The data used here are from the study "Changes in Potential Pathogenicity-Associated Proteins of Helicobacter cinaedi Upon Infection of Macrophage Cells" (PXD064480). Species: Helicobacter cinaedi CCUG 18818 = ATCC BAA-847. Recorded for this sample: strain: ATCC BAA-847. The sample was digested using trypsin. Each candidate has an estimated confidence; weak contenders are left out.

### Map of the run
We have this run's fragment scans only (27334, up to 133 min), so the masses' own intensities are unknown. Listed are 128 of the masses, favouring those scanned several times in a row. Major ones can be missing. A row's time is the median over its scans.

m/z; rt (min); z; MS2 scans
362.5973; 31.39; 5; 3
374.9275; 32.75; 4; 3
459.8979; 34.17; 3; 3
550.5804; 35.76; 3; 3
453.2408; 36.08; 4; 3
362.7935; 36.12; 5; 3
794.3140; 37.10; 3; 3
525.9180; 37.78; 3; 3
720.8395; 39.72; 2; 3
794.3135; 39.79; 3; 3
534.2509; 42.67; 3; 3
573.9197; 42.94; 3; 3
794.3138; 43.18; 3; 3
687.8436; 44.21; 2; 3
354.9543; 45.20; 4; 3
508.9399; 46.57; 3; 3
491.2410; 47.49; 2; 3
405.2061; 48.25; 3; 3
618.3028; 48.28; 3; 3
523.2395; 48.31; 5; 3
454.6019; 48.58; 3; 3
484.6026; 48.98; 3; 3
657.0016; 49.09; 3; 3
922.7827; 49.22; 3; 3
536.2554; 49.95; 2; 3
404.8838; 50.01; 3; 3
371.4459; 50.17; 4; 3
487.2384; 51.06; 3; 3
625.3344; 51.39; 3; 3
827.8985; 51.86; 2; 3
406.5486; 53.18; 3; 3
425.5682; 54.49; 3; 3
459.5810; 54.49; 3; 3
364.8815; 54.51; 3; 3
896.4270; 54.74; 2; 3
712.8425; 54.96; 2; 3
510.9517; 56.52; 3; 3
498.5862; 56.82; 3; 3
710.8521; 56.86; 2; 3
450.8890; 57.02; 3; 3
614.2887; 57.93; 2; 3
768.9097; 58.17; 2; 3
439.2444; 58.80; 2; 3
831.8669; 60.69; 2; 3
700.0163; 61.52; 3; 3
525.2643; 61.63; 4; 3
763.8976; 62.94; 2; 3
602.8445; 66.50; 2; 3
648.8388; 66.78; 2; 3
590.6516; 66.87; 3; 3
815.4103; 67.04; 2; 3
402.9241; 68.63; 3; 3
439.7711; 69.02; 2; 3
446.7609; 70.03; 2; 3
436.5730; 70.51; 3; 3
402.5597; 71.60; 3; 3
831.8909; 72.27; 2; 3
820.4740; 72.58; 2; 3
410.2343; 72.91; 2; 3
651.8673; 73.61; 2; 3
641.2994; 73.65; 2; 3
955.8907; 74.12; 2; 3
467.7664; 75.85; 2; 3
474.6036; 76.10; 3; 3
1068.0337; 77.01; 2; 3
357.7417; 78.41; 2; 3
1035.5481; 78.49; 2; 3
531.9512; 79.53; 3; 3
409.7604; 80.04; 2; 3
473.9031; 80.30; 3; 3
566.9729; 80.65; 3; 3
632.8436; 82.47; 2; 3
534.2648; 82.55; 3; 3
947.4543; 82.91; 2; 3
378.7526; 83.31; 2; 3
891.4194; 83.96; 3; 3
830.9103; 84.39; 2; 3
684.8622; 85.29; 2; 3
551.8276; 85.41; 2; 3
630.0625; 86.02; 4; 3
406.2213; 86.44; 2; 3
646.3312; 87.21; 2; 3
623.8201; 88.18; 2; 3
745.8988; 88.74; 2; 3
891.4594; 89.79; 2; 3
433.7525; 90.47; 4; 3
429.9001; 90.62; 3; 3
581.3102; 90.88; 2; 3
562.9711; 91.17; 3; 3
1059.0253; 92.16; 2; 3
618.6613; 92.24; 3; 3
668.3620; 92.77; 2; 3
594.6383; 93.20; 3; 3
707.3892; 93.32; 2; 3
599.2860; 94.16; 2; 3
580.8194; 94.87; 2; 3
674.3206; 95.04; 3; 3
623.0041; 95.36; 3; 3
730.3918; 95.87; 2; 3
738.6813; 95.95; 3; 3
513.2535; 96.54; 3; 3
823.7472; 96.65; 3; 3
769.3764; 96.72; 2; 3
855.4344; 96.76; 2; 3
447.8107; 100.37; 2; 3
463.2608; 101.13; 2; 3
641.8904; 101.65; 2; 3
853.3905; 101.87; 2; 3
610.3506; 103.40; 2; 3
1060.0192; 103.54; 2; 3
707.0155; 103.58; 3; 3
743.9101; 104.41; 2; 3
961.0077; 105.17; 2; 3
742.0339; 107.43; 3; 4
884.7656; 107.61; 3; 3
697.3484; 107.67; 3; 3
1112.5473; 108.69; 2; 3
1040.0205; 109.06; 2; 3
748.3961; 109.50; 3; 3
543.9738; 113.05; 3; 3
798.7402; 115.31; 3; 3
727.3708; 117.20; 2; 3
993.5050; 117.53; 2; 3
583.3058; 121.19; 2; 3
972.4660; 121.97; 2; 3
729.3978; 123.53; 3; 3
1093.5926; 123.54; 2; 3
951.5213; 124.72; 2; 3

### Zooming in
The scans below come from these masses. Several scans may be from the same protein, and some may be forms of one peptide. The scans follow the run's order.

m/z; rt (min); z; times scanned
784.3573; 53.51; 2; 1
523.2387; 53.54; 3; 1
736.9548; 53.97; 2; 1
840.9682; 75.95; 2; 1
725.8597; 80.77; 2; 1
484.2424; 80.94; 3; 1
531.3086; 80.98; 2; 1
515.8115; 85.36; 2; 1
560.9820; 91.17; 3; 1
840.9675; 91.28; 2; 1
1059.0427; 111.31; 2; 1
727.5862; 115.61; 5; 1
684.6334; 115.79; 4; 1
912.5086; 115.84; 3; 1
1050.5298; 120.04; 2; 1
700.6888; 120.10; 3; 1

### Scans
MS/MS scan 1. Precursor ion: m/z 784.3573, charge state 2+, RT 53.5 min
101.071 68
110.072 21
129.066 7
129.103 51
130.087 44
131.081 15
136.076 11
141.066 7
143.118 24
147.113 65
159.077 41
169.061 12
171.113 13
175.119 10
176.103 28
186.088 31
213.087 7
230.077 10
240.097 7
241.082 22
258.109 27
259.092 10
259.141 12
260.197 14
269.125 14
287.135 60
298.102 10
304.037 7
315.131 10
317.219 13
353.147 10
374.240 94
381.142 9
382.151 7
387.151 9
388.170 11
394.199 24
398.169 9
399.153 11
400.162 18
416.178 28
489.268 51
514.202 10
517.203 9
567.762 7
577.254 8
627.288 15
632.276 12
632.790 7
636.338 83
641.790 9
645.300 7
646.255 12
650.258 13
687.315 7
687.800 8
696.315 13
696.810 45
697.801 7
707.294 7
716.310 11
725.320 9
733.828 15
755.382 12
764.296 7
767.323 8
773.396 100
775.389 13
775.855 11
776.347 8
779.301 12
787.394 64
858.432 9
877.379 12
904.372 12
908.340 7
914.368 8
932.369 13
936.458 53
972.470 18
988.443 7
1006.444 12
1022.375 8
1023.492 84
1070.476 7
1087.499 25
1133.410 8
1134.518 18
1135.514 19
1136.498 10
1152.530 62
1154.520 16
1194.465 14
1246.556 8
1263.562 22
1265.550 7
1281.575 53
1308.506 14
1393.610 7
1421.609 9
Possible peptides: {"TGQEESYHFDGGLK": "99%"}
Identified fragments:
101.07	imm(Q)
110.07	imm(H)
129.10	y1-H2O+
130.09	y1-NH3+
131.08	a2+
136.08	imm(Y)
141.07	b2-H2O+
143.12	int GL-CO
147.11	y1+
159.08	b2+
171.11	int GL
186.09	int GQ
230.08	int DGG
240.10	int QE-H2O
241.08	int EE-H2O
258.11	int QE
259.09	int EE
259.14	a3+
260.20	y2+
269.13	b3-H2O+
287.14	b3+
315.13	int GQE
317.22	y3+
374.24	y4+
387.15	int QEE
398.17	b4-H2O+
399.15	b4-NH3+
400.16	int HFD
416.18	b4+
489.27	y5+
517.20	int ESYH
567.76	y10-H2O++
632.28	y11-H2O++
636.34	y6+
646.26	b12-NH3++
696.32	y12-H2O++
696.81	y12-NH3++
725.32	y13-NH3++
733.83	y13++
755.38	y7-H2O+
773.40	y7+
914.37	b8-H2O+
932.37	b8+
936.46	y8+
1023.49	y9+
1134.52	y10-H2O+
1135.51	y10-NH3+
1152.53	y10+
1194.47	b10+
1263.56	y11-H2O+
1281.58	y11+
1308.51	b12+
1393.61	a13+
1421.61	b13+

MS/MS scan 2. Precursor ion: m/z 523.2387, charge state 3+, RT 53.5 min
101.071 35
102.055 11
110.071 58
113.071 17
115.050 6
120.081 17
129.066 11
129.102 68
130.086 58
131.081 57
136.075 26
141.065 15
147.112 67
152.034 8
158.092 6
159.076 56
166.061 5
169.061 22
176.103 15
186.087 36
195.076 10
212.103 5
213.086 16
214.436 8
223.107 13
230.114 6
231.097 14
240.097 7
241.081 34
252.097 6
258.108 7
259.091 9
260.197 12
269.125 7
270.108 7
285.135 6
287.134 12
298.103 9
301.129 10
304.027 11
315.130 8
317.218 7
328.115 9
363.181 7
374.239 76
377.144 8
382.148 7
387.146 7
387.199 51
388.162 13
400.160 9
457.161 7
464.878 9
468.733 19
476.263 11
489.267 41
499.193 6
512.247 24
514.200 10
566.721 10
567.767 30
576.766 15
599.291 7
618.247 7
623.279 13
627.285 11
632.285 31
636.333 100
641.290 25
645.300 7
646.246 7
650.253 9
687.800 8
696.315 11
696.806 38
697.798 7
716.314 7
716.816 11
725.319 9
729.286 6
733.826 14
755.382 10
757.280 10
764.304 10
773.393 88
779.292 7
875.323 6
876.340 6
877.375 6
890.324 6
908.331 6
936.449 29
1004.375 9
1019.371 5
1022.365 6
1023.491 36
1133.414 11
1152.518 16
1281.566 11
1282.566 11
Same neutral mass as scan 1, in a different charge state and at about the same time. Shared peaks include that scan's y4+, y5+, y6+, y7+, y8+, y9+, y11+ and y13++.
Possible peptides: {"TGQEESYHFDGGLK": "99%"}
Identified fragments:
101.07	imm(Q)
102.06	imm(E)
110.07	imm(H)
115.05	int GG
120.08	imm(F)
129.10	y1-H2O+
130.09	y1-NH3+
131.08	a2+
136.08	imm(Y)
141.07	b2-H2O+
147.11	y1+
158.09	int GQ-CO
159.08	b2+
186.09	int GQ
230.11	int QE-CO
231.10	int EE-CO
240.10	int QE-H2O
241.08	int EE-H2O
258.11	int QE
259.09	int EE
260.20	y2+
269.13	b3-H2O+
270.11	b3-NH3+
285.14	int HF
287.13	b3+
301.13	int YH
315.13	int GQE
317.22	y3+
374.24	y4+
377.14	int FDGG
387.20	y7++
388.16	int SYH
400.16	int HFD
468.73	y8++
489.27	y5+
512.25	y9++
567.77	y10-H2O++
576.77	y10++
632.29	y11-H2O++
636.33	y6+
641.29	y11++
646.25	b12-NH3++
696.32	y12-H2O++
696.81	y12-NH3++
725.32	y13-NH3++
733.83	y13++
755.38	y7-H2O+
773.39	y7+
936.45	y8+
1023.49	y9+
1281.57	y11+
1282.57	y11+ isotope

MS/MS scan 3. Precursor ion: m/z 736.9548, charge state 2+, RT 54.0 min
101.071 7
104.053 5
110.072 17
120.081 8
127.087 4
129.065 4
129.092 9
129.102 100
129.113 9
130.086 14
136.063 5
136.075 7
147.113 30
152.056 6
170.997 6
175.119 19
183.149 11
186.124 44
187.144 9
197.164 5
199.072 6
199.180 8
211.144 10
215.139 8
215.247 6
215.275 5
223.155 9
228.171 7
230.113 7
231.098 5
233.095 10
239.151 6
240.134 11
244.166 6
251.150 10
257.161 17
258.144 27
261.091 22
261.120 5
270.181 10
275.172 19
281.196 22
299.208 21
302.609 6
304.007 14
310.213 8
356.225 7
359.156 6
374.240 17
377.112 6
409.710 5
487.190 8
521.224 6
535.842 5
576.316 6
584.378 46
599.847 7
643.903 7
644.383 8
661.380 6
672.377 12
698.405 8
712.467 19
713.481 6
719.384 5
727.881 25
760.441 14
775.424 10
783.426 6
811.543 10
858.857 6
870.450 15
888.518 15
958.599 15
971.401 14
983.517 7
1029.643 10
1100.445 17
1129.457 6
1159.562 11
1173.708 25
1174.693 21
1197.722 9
Possible peptides: {"GKLGSAFVKPIVQK as its M+1 isotope": "99%"}
Identified fragments:
101.07	imm(Q)
120.08	imm(F)
129.10	y1-H2O+
130.09	y1-NH3+
147.11	y1+
186.12	b2+
257.16	y2-H2O+
258.14	y2-NH3+
275.17	y2+
281.20	b3-H2O+
299.21	b3+
310.21	int PIV
356.23	b4+
374.24	y3+
584.38	y5+
643.90	y12++
661.38	b7+
712.47	y6+
760.44	b8+
811.54	y7+
888.52	b9+
958.60	y8+
1029.64	y9+
1173.71	y11+
1197.72	b12+

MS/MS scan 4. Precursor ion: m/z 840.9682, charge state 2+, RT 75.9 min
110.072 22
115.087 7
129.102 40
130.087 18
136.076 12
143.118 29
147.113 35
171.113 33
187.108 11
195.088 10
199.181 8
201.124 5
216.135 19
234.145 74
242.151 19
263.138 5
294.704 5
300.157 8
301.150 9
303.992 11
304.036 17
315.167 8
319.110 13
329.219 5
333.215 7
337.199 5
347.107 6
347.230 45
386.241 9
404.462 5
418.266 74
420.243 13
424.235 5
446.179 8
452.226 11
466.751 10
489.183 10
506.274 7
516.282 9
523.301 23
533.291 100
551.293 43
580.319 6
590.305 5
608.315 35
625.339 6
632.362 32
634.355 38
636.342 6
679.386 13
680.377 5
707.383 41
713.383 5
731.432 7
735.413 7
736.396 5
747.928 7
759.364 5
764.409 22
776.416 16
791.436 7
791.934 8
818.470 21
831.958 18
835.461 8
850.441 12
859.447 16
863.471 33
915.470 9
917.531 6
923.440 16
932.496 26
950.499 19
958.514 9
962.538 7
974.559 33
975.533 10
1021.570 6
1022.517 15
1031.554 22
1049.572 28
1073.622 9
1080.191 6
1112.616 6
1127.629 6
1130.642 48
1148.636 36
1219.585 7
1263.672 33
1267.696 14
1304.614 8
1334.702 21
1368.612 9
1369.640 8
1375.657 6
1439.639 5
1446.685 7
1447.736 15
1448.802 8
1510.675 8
Possible peptides: {"VSGGLHGVGVSVVN(deam)ALSK": "99%"}
Identified fragments:
110.07	imm(H)
129.10	y1-H2O+
130.09	y1-NH3+
143.12	int GL-CO
147.11	y1+
171.11	int GL
187.11	b2+
195.09	int HG
201.12	int LS
216.14	a3+
234.15	y2+
300.16	int N(deam)AL
301.15	b4+
315.17	int SGGL
329.22	y3-H2O+
347.23	y3+
418.27	y4+
466.75	b11-H2O++
516.28	b12-H2O++
523.30	a6+
533.29	y5+
551.29	b6+
580.32	a7+
590.31	b7-H2O+
608.32	b7+
632.36	y6+
634.36	y13++
679.39	a8+
707.38	b8+
731.43	y7+
764.41	b9+
791.44	y17++
791.93	y17++ isotope
818.47	y8+
831.96	p-H2O++
863.47	b10+
917.53	y9+
932.50	b11-H2O+
950.50	b11+
974.56	y10+
1031.55	b12-H2O+
1049.57	b12+
1073.62	y11+
1130.64	y12+
1148.64	b13+
1263.67	b14+
1267.70	y13+
1334.70	b15+

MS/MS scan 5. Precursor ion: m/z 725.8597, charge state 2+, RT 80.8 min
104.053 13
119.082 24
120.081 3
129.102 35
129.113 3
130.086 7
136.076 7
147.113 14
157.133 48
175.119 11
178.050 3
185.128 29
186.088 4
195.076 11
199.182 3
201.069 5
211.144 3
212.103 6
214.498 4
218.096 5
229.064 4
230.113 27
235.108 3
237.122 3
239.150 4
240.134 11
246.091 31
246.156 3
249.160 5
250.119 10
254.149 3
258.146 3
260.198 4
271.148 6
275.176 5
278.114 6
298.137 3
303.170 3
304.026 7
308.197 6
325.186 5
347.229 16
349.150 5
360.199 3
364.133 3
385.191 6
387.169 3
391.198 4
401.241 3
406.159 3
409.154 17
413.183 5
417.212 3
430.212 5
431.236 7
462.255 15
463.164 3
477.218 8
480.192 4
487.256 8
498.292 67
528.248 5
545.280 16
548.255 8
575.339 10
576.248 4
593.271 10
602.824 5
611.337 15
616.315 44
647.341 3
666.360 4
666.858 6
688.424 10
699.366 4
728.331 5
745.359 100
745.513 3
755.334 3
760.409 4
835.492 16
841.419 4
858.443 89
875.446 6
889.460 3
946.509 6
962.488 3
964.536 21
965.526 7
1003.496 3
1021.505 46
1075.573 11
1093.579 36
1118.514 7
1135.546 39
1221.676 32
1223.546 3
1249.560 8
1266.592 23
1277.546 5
Possible peptides: {"AIMNYIEANANAR": "99%"}
Identified fragments:
104.05	imm(M)
129.11	imm(R)
136.08	imm(Y)
157.13	a2+
175.12	y1+
185.13	b2+
186.09	int AN
218.10	int MN-CO
246.09	int MN
246.16	y2+
250.12	int NY-CO
278.11	int NY
360.20	y3+
391.20	int NYI
409.15	int MNY
413.18	b4-NH3+
430.21	b4+
431.24	y4+
528.25	y5-NH3+
545.28	y5+
576.25	b5-NH3+
593.27	b5+
616.32	y6+
728.33	y7-NH3+
745.36	y7+
841.42	y8-NH3+
858.44	y8+
1003.50	y9-H2O+
1021.51	y9+
1118.51	y10-NH3+
1135.55	y10+
1249.56	y11-NH3+
1266.59	y11+
Probably co-isolated: TQKEEFLLDSLK, charge 2, m/z 725.89; its peaks: y1+ 147.11, b2+ 230.11, y2+ 260.20, y3+ 347.23, y4+ 462.26, y5+ 575.34, y6+ 688.42, y7+ 835.49, y8+ 964.54, y9+ 1093.58, y10+ 1221.68

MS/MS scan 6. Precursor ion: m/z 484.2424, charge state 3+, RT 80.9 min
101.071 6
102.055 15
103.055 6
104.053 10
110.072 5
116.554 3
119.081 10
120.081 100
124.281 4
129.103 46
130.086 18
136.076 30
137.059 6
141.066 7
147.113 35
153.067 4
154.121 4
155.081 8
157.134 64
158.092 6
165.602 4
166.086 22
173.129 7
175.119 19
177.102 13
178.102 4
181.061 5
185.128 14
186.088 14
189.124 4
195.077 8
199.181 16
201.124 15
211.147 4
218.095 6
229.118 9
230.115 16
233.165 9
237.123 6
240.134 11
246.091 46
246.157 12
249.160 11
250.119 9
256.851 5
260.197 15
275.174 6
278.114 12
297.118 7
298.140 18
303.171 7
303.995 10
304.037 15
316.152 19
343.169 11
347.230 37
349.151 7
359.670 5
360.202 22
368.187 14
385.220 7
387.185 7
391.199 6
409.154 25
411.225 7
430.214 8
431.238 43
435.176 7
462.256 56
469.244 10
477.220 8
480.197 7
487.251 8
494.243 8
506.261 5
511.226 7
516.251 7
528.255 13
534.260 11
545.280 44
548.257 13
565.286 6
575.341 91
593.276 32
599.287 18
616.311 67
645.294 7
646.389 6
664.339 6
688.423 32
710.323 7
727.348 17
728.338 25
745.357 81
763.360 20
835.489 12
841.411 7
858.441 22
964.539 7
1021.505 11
The same neutral mass as scan 5, in a different charge state and at about the same time. The peaks in common include scan 5's y2+, y3+, y4+, y5+, y6+, y7+, y8+ and y9+.
Possible peptides: {"AIMNYIEANANAR": "99%"}
Identified fragments:
102.06	imm(E)
104.05	imm(M)
136.08	imm(Y)
157.13	a2+
158.09	y1-NH3+
175.12	y1+
185.13	b2+
246.16	y2+
343.17	y3-NH3+
360.20	y3+
391.20	int NYI
409.15	int MNY
430.21	b4+
431.24	y4+
528.26	y5-NH3+
545.28	y5+
593.28	b5+
599.29	y6-NH3+
616.31	y6+
727.35	y7-H2O+
728.34	y7-NH3+
745.36	y7+
841.41	y8-NH3+
858.44	y8+
1021.51	y9+
Probably co-isolated: TQKEEFLLDSLK, charge 3, m/z 484.26; its peaks: y1+ 147.11, b2+ 230.12, y2+ 260.20, y3+ 347.23, y4+ 462.26, b4+ 487.25, y5+ 575.34, y6+ 688.42, b6+ 763.36, y7+ 835.49, y8+ 964.54

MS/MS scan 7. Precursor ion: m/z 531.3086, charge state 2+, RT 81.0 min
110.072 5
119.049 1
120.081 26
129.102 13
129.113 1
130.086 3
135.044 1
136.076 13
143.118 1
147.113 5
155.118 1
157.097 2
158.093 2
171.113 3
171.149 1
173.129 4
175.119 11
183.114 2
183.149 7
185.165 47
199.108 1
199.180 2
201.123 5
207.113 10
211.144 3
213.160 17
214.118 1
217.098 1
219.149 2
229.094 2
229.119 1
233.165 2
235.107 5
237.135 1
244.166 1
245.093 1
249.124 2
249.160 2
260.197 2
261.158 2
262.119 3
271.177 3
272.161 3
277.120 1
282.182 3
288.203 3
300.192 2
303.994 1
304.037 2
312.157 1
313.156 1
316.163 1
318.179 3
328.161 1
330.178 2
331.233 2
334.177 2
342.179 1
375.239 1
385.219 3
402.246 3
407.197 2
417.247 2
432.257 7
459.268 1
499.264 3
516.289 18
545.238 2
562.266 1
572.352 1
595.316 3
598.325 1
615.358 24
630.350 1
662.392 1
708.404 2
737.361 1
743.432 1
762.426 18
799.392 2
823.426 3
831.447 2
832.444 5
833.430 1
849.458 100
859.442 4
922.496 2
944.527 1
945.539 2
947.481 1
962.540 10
Possible peptides: {"VLSFVNNIR": "99%"}
Identified fragments:
120.08	imm(F)
129.11	imm(R)
158.09	y1-NH3+
173.13	int LS-CO
175.12	y1+
183.11	int LS-H2O
185.17	a2+
201.12	int LS
207.11	int SF-CO
213.16	b2+
214.12	int VN
217.10	int SF-H2O
229.09	int NN
235.11	int SF
271.18	y2-NH3+
282.18	b3-H2O+
288.20	y2+
300.19	b3+
316.16	int SFV-H2O
328.16	int VNN
334.18	int SFV
342.18	int NNI
385.22	y3-NH3+
402.25	y3+
499.26	y4-NH3+
516.29	y4+
598.33	y5-NH3+
615.36	y5+
762.43	y6+
831.45	y7-H2O+
849.46	y7+
944.53	y8-H2O+
962.54	y8+

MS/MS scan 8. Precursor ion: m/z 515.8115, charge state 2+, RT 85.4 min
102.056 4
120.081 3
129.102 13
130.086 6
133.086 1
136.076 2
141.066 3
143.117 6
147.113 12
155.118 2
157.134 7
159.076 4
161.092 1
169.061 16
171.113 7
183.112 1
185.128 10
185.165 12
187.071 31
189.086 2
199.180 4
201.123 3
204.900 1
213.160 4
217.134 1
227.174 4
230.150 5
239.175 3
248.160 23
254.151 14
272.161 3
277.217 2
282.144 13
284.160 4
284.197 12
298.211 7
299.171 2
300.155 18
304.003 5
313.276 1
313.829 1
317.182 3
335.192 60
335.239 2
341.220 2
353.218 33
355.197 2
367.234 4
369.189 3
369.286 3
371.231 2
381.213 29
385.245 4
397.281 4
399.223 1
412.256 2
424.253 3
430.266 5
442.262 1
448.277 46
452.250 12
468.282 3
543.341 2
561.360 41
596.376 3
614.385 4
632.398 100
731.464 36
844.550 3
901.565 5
Possible peptides: {"EGLVAIISTK": "99%"}
Identified fragments:
102.06	a1+
129.10	y1-H2O+
130.09	y1-NH3+
143.12	int GL-CO
147.11	y1+
157.13	int AI-CO
159.08	a2+
161.09	int ST-CO
169.06	b2-H2O+
171.11	int GL
183.11	int IS-H2O
185.13	int AI
185.17	int LV-CO
187.07	b2+
189.09	int ST
199.18	int II-CO
201.12	int IS
213.16	int LV
227.17	int II
230.15	y2-H2O+
248.16	y2+
272.16	a3+
282.14	b3-H2O+
284.20	int LVA
298.21	int AII
300.16	b3+
317.18	y3-H2O+
335.19	y3+
341.22	int GLVA
371.23	a4+
381.21	b4-H2O+
385.25	int AIIS
397.28	int LVAI
399.22	b4+
430.27	y4-H2O+
448.28	y4+
452.25	b5-H2O+
561.36	y5+
614.39	y6-H2O+
632.40	y6+
731.46	y7+
844.55	y8+
901.57	y9+

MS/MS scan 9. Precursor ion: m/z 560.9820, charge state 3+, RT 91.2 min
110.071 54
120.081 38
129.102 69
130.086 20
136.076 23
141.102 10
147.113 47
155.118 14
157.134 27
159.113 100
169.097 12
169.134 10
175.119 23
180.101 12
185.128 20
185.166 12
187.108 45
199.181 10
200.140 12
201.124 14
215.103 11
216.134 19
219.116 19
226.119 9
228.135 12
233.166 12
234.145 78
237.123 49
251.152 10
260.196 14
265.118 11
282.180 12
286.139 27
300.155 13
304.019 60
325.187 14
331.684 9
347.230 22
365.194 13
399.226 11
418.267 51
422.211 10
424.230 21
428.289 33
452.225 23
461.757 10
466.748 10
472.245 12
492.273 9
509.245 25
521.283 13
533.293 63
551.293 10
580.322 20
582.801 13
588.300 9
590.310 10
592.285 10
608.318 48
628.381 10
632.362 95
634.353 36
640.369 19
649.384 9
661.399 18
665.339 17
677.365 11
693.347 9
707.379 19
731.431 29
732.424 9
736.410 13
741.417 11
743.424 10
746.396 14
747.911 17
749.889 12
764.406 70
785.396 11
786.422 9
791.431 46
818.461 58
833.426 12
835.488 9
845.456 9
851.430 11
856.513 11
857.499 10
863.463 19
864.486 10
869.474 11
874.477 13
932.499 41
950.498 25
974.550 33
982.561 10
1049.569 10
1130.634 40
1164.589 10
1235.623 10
Same neutral mass as scan 4, at another charge, but 15 min later. Recurring here: that scan's y5+, y6+, y7+, y8+, y10+, y12+, y13++ and y17++.
Possible peptides: {"VSGGLHGVGVSVVN(deam)ALSK": "99%"}
Identified fragments:
110.07	imm(H)
129.10	y1-H2O+
130.09	y1-NH3+
147.11	y1+
157.13	int AL-CO
159.11	a2+
169.10	b2-H2O+
185.13	int AL
187.11	b2+
201.12	y4-NH3++
215.10	int VN(deam)
216.13	a3+
226.12	b3-H2O+
228.14	int GGL
234.15	y2+
251.15	int LH
286.14	int VN(deam)A
300.16	int N(deam)AL
347.23	y3+
365.19	int GGLH
399.23	int VN(deam)AL
418.27	y4+
466.75	b11-H2O++
533.29	y5+
551.29	b6+
580.32	a7+
590.31	b7-H2O+
608.32	b7+
632.36	y6+
634.35	y13++
707.38	b8+
731.43	y7+
736.41	a9+
746.40	b9-H2O+
747.91	y16++
764.41	b9+
791.43	y17++
818.46	y8+
845.46	b10-H2O+
863.46	b10+
932.50	b11-H2O+
950.50	b11+
974.55	y10+
1049.57	b12+
1130.63	y12+

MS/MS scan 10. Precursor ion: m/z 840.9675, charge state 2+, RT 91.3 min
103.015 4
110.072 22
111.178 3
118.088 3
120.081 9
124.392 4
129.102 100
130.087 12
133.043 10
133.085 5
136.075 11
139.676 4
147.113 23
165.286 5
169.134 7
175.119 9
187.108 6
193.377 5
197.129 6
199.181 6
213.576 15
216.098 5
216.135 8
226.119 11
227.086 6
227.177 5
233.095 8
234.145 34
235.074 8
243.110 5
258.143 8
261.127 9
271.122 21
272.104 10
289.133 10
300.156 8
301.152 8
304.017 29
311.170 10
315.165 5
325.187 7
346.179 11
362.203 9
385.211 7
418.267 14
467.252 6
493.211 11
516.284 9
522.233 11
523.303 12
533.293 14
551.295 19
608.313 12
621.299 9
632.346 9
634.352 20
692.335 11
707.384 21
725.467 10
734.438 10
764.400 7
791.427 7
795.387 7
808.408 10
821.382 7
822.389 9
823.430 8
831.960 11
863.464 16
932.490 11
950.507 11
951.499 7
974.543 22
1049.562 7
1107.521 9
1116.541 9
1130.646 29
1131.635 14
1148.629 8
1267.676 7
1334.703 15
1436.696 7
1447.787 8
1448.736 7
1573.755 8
The same precursor as scan 4, but 15 min later. The peaks in common include that scan's y2+, y4+, y5+, y10+, y12+, y13+, y13++ and y17++.
Possible peptides: {"VSGGLHGVGVSVVN(deam)ALSK": "99%"}
Identified fragments:
110.07	imm(H)
129.10	y1-H2O+
130.09	y1-NH3+
147.11	y1+
187.11	b2+
216.14	a3+
226.12	b3-H2O+
234.15	y2+
300.16	int N(deam)AL
301.15	b4+
315.17	int SGGL
418.27	y4+
516.28	b12-H2O++
533.29	y5+
551.30	b6+
608.31	b7+
632.35	b14++
634.35	y13++
707.38	b8+
764.40	b9+
791.43	y17++
831.96	p-H2O++
863.46	b10+
932.49	b11-H2O+
950.51	b11+
974.54	y10+
1049.56	b12+
1130.65	y12+
1148.63	b13+
1267.68	y13+
1334.70	b15+
1447.79	b16+

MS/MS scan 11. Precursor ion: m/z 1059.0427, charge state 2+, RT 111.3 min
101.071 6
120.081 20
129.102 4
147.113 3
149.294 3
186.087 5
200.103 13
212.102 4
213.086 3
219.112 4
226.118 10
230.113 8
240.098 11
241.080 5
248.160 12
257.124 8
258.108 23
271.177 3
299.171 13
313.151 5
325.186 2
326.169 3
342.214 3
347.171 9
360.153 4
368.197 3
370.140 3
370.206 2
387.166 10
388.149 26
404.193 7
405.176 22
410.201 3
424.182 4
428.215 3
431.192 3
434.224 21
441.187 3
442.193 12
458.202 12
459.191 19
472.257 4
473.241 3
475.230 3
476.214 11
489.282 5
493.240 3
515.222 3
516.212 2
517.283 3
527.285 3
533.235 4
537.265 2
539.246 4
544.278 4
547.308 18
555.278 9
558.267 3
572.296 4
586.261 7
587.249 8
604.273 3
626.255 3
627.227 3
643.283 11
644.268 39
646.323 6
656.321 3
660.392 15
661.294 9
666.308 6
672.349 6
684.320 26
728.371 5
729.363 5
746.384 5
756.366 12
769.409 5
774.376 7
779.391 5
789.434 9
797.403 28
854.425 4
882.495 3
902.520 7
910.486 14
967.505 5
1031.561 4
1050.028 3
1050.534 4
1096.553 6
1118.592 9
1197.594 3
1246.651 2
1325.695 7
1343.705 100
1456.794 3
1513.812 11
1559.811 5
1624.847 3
Possible peptides: {"QEFAQGIPQSELEIIGETK": "99%"}
Identified fragments:
101.07	a1+
120.08	imm(F)
129.10	y1-H2O+
147.11	y1+
186.09	int QG
200.10	int AQ
219.11	int FA
226.12	int PQ
230.11	a2+
240.10	b2-H2O+
241.08	b2-NH3+
248.16	y2+
257.12	int AQG
258.11	b2+
299.17	int QGI
313.15	int PQS
347.17	int FAQ
370.21	int AQGI
387.17	b3-H2O+
388.15	b3-NH3+
404.19	int FAQG
405.18	b3+
434.22	y4+
442.19	int PQSE
458.20	b4-H2O+
459.19	b4-NH3+
476.21	b4+
547.31	y5+
555.28	int PQSEL
586.26	b5-H2O+
587.25	b5-NH3+
604.27	b5+
643.28	b6-H2O+
644.27	b6-NH3+
660.39	y6+
661.29	b6+
672.35	y12++
684.32	int PQSELE
746.38	a7+
756.37	b7-H2O+
774.38	b7+
789.43	y7+
902.52	y8+
1031.56	y9+
1050.03	p-H2O++
1050.53	p-NH3++
1118.59	y10+
1246.65	y11+
1325.70	y12-H2O+
1343.71	y12+
1456.79	y13+
1513.81	y14+
1624.85	y15-NH3+

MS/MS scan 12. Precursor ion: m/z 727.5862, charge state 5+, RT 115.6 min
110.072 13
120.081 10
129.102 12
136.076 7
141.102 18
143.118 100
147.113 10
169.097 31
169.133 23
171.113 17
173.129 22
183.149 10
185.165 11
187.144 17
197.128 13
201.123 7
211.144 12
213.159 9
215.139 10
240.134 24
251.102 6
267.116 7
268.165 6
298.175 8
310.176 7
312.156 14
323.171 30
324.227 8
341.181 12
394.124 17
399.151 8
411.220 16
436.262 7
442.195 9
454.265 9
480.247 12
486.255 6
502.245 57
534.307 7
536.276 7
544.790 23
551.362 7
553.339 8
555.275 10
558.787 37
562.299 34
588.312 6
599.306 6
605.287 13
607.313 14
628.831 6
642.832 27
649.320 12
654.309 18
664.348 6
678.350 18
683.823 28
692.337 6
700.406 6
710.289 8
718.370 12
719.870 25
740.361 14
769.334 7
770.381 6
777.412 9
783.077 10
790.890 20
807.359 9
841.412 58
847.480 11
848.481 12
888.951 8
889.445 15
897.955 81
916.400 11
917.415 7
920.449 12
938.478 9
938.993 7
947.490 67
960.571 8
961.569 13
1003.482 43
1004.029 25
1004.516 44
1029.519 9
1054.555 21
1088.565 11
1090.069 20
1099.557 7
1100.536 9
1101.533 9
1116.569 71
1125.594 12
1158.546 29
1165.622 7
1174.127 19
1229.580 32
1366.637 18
Possible peptides: {"GIPVDIHPTENLPAATLVLTTLHAGGKFDQDTYK as its M+1 isotope": "95%"}
Identified fragments:
110.07	imm(H)
120.08	imm(F)
129.10	y1-H2O+
136.08	imm(Y)
141.10	int PA-CO
143.12	a2+
147.11	y1+
169.10	int PA
169.13	int PV-CO
171.11	b2+
183.15	int IP-CO
185.17	int LV-CO
187.14	int TL-CO
197.13	int PV
211.14	int IP
213.16	int LV
215.14	int TL
240.13	int PAA
268.17	b3+
310.18	y2+
312.16	int PVD
341.18	int PAAT
411.22	y3+
442.20	int PTEN
454.27	int PAATL
555.28	int PTENL
562.30	int PVDIH
654.31	y5+
683.82	y12++
740.36	y13++
769.33	y6+
783.08	y22+++
790.89	y14++
841.41	y15++
888.95	y16-H2O++
889.45	y16-NH3++
897.96	y16++
916.40	y7+
938.48	y17-H2O++
947.49	y17++
1004.03	y18++
1054.56	y19++
1090.07	y20++
1125.59	y21++
1158.55	y10+
1174.13	y22++
1229.58	y11+
1366.64	y12+

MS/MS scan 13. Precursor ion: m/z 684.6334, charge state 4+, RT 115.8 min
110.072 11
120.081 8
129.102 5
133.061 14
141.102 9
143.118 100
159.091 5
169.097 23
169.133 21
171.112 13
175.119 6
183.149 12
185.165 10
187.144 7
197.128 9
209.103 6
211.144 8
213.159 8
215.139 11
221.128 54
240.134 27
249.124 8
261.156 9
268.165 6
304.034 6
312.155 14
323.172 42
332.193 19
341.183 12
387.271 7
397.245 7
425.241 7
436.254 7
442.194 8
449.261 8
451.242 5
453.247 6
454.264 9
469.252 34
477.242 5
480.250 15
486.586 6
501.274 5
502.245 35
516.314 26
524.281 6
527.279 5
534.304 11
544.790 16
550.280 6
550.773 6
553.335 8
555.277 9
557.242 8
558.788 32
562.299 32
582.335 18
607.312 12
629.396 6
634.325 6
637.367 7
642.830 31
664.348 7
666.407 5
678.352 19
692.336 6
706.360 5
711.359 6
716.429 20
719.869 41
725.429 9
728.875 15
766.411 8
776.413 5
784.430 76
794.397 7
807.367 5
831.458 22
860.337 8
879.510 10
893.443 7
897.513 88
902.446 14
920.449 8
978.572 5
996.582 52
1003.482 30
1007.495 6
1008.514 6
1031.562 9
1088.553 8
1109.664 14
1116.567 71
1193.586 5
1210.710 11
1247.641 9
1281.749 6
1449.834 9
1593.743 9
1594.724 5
Possible peptides: {"GIPVDIHPTENLPAATLVLTTLHAGGK": "99%"}
Identified fragments:
110.07	imm(H)
129.10	y1-H2O+
143.12	a2+
171.11	b2+
240.13	int PAA
261.16	y3+
268.17	b3+
312.16	int PVD
332.19	y4+
341.18	int PAAT
425.24	int IPVD
442.19	int PTEN
449.26	y9++
453.25	int TTLH
454.26	int PAATL
469.25	y5+
553.34	int PAATLV
555.28	int PTENL
562.30	int PVDIH
582.34	y6+
725.43	y15++
766.41	y8-H2O+
784.43	y8+
879.51	y9-H2O+
897.51	y9+
978.57	y10-H2O+
996.58	y10+
1109.66	y11+
1210.71	y12+
1281.75	y13+
1449.83	y15+

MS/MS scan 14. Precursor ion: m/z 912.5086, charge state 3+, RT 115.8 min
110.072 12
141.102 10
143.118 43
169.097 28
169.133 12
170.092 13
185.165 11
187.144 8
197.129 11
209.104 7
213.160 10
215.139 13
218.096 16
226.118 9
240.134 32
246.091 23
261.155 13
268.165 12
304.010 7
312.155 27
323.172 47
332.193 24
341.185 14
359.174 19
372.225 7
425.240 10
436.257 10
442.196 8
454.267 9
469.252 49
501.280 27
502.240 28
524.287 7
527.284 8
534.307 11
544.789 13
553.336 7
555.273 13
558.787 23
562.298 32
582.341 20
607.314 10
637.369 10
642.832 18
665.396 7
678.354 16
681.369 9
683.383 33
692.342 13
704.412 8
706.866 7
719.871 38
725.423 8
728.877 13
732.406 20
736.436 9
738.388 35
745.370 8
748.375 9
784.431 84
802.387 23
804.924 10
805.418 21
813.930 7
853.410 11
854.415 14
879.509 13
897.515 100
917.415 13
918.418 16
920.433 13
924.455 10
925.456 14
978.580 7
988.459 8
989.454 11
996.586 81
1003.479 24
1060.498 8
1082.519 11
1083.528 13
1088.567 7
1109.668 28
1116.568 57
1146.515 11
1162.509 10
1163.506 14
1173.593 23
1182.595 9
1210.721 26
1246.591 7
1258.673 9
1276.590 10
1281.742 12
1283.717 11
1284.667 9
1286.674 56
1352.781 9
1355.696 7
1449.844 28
The same neutral mass as scan 13, at another charge and at about the same time. The peaks in common include that scan's y8+, y9+, y10+, y11+, y12+, y13+, y15+ and y15++.
Possible peptides: {"GIPVDIHPTENLPAATLVLTTLHAGGK": "99%"}
Identified fragments:
110.07	imm(H)
141.10	int PA-CO
143.12	a2+
169.10	int PA
169.13	int PV-CO
185.17	int LV-CO
187.14	int TL-CO
197.13	int PV
209.10	int HA
213.16	int LV
215.14	int TL
240.13	int PAA
261.16	y3+
268.17	b3+
312.16	int PVD
332.19	y4+
341.19	int PAAT
425.24	int IPVD
442.20	int PTEN
454.27	int PAATL
469.25	y5+
553.34	int PAATLV
562.30	int PVDIH
582.34	y6+
683.38	y7+
704.41	a7+
725.42	y15++
732.41	b7+
784.43	y8+
804.92	b16-H2O++
805.42	b16-NH3++
813.93	b16++
879.51	y9-H2O+
897.52	y9+
978.58	y10-H2O+
996.59	y10+
1109.67	y11+
1173.59	b11+
1210.72	y12+
1258.67	a12+
1281.74	y13+
1286.67	b12+
1352.78	y14+
1449.84	y15+

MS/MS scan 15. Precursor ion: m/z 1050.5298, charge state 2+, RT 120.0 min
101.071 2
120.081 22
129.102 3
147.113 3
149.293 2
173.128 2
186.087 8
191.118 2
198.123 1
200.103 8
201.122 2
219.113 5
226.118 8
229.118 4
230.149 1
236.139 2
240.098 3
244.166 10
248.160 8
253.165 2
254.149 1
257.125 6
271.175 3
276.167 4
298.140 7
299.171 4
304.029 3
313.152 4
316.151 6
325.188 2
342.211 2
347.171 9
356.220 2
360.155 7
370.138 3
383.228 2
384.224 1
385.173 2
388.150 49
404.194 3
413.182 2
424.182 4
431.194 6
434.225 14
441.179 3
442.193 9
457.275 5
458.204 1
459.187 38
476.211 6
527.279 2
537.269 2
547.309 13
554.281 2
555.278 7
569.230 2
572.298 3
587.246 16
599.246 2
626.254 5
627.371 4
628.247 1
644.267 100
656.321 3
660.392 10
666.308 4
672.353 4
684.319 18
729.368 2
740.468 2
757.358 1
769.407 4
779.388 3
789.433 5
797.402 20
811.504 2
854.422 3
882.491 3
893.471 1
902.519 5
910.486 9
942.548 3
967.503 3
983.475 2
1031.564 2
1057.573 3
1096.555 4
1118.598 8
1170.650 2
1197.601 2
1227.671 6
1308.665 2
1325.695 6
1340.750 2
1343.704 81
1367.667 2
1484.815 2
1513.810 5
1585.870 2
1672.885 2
Against scan 11, this peptide measures about 17.03 Da lighter. Shared peaks include scan 11's y6+, y7+, y8+, y9+, y10+, y12+, y12++ and y14+. Shifted by that mass: scan 11's b3+ to 388.15, b4+ to 459.19, b5+ to 587.25, b6+ to 644.27, b7+ to 757.36.
Possible peptides: {"(pyro)-QEFAQGIPQSELEIIGETK": "99%"}
Identified fragments:
101.07	imm(Q)
120.08	imm(F)
129.10	y1-H2O+
147.11	y1+
186.09	int QG
191.12	int FA-CO
198.12	int PQ-CO
200.10	int AQ
219.11	int FA
226.12	int PQ
230.15	y2-H2O+
248.16	y2+
257.13	int AQG
299.17	int QGI
313.15	int PQS
347.17	int FAQ
356.22	int LEI
360.16	a3+
370.14	b3-H2O+
388.15	b3+
404.19	int FAQG
431.19	a4+
434.23	y4+
441.18	b4-H2O+
442.19	int PQSE
459.19	b4+
476.21	int EFAQ
547.31	y5+
555.28	int PQSEL
569.23	b5-H2O+
587.25	b5+
626.25	b6-H2O+
644.27	b6+
660.39	y6+
672.35	y12++
684.32	int PQSELE
757.36	b7+
789.43	y7+
902.52	y8+
1031.56	y9+
1118.60	y10+
1325.70	y12-H2O+
1343.70	y12+
1513.81	y14+
Probably co-isolated: IDSISTGSLGLDMALGIGGVPK, charge 2, m/z 1051.06; its peaks: b2+ 229.12, y2+ 244.17, b3+ 316.15, y5+ 457.28, y8+ 740.47, y9+ 811.50, y10+ 942.55, y11+ 1057.57, y12+ 1170.65, y13+ 1227.67, y16+ 1484.82, y17+ 1585.87, y18+ 1672.89

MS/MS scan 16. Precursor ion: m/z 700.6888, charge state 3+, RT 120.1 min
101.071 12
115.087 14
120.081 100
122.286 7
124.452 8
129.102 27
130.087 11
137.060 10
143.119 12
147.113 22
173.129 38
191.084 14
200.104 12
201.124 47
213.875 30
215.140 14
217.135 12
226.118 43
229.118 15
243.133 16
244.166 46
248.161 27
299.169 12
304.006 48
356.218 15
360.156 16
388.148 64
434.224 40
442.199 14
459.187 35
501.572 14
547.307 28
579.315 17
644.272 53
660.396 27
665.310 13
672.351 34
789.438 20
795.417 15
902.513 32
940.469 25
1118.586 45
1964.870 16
Same neutral mass as scan 15, in a different charge state and at about the same time. Shared peaks include scan 15's y2+, y4+, y5+, y6+, y7+, y8+, y10+ and y12++.
Possible peptides: {"(pyro)-QEFAQGIPQSELEIIGETK": "99%"}
Identified fragments:
101.07	imm(Q)
120.08	imm(F)
129.10	y1-H2O+
130.09	y1-NH3+
147.11	y1+
200.10	int AQ
215.14	int EL-CO
226.12	int PQ
243.13	int EL
248.16	y2+
299.17	int QGI
356.22	int LEI
360.16	a3+
388.15	b3+
434.22	y4+
459.19	b4+
547.31	y5+
644.27	b6+
660.40	y6+
672.35	y12++
789.44	y7+
902.51	y8+
1118.59	y10+

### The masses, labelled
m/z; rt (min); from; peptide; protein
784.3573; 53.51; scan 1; TGQEESYHFDGGLK; gyrB
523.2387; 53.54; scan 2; TGQEESYHFDGGLK; gyrB
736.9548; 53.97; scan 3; GKLGSAFVKPIVQK as its M+1 isotope; gyrB
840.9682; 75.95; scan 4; VSGGLHGVGVSVVN(deam)ALSK; gyrB
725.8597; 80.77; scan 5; AIMNYIEANANAR; gyrB
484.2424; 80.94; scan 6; AIMNYIEANANAR; gyrB
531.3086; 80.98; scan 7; VLSFVNNIR; gyrB
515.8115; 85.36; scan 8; EGLVAIISTK; gyrB
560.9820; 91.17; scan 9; VSGGLHGVGVSVVN(deam)ALSK; gyrB
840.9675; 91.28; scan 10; VSGGLHGVGVSVVN(deam)ALSK; gyrB
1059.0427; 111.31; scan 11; QEFAQGIPQSELEIIGETK; gyrB
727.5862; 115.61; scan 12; GIPVDIHPTENLPAATLVLTTLHAGGKFDQDTYK as its M+1 isotope; gyrB
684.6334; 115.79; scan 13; GIPVDIHPTENLPAATLVLTTLHAGGK; gyrB
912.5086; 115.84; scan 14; GIPVDIHPTENLPAATLVLTTLHAGGK; gyrB
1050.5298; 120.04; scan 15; (pyro)-QEFAQGIPQSELEIIGETK; gyrB
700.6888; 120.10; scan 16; (pyro)-QEFAQGIPQSELEIIGETK; gyrB

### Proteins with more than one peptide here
- Scans 1, 2, 3, 4, 5, 6, 7, 8, 9, 10, 11, 12, 13, 14, 15 and 16: 9 peptides of DNA gyrase subunit B (gyrB, A0AAI8QI99). These scans cover residues 77-128, 143-161, 209-222, 263-271, 289-301, 314-323 and 335-348 of its 772 residues.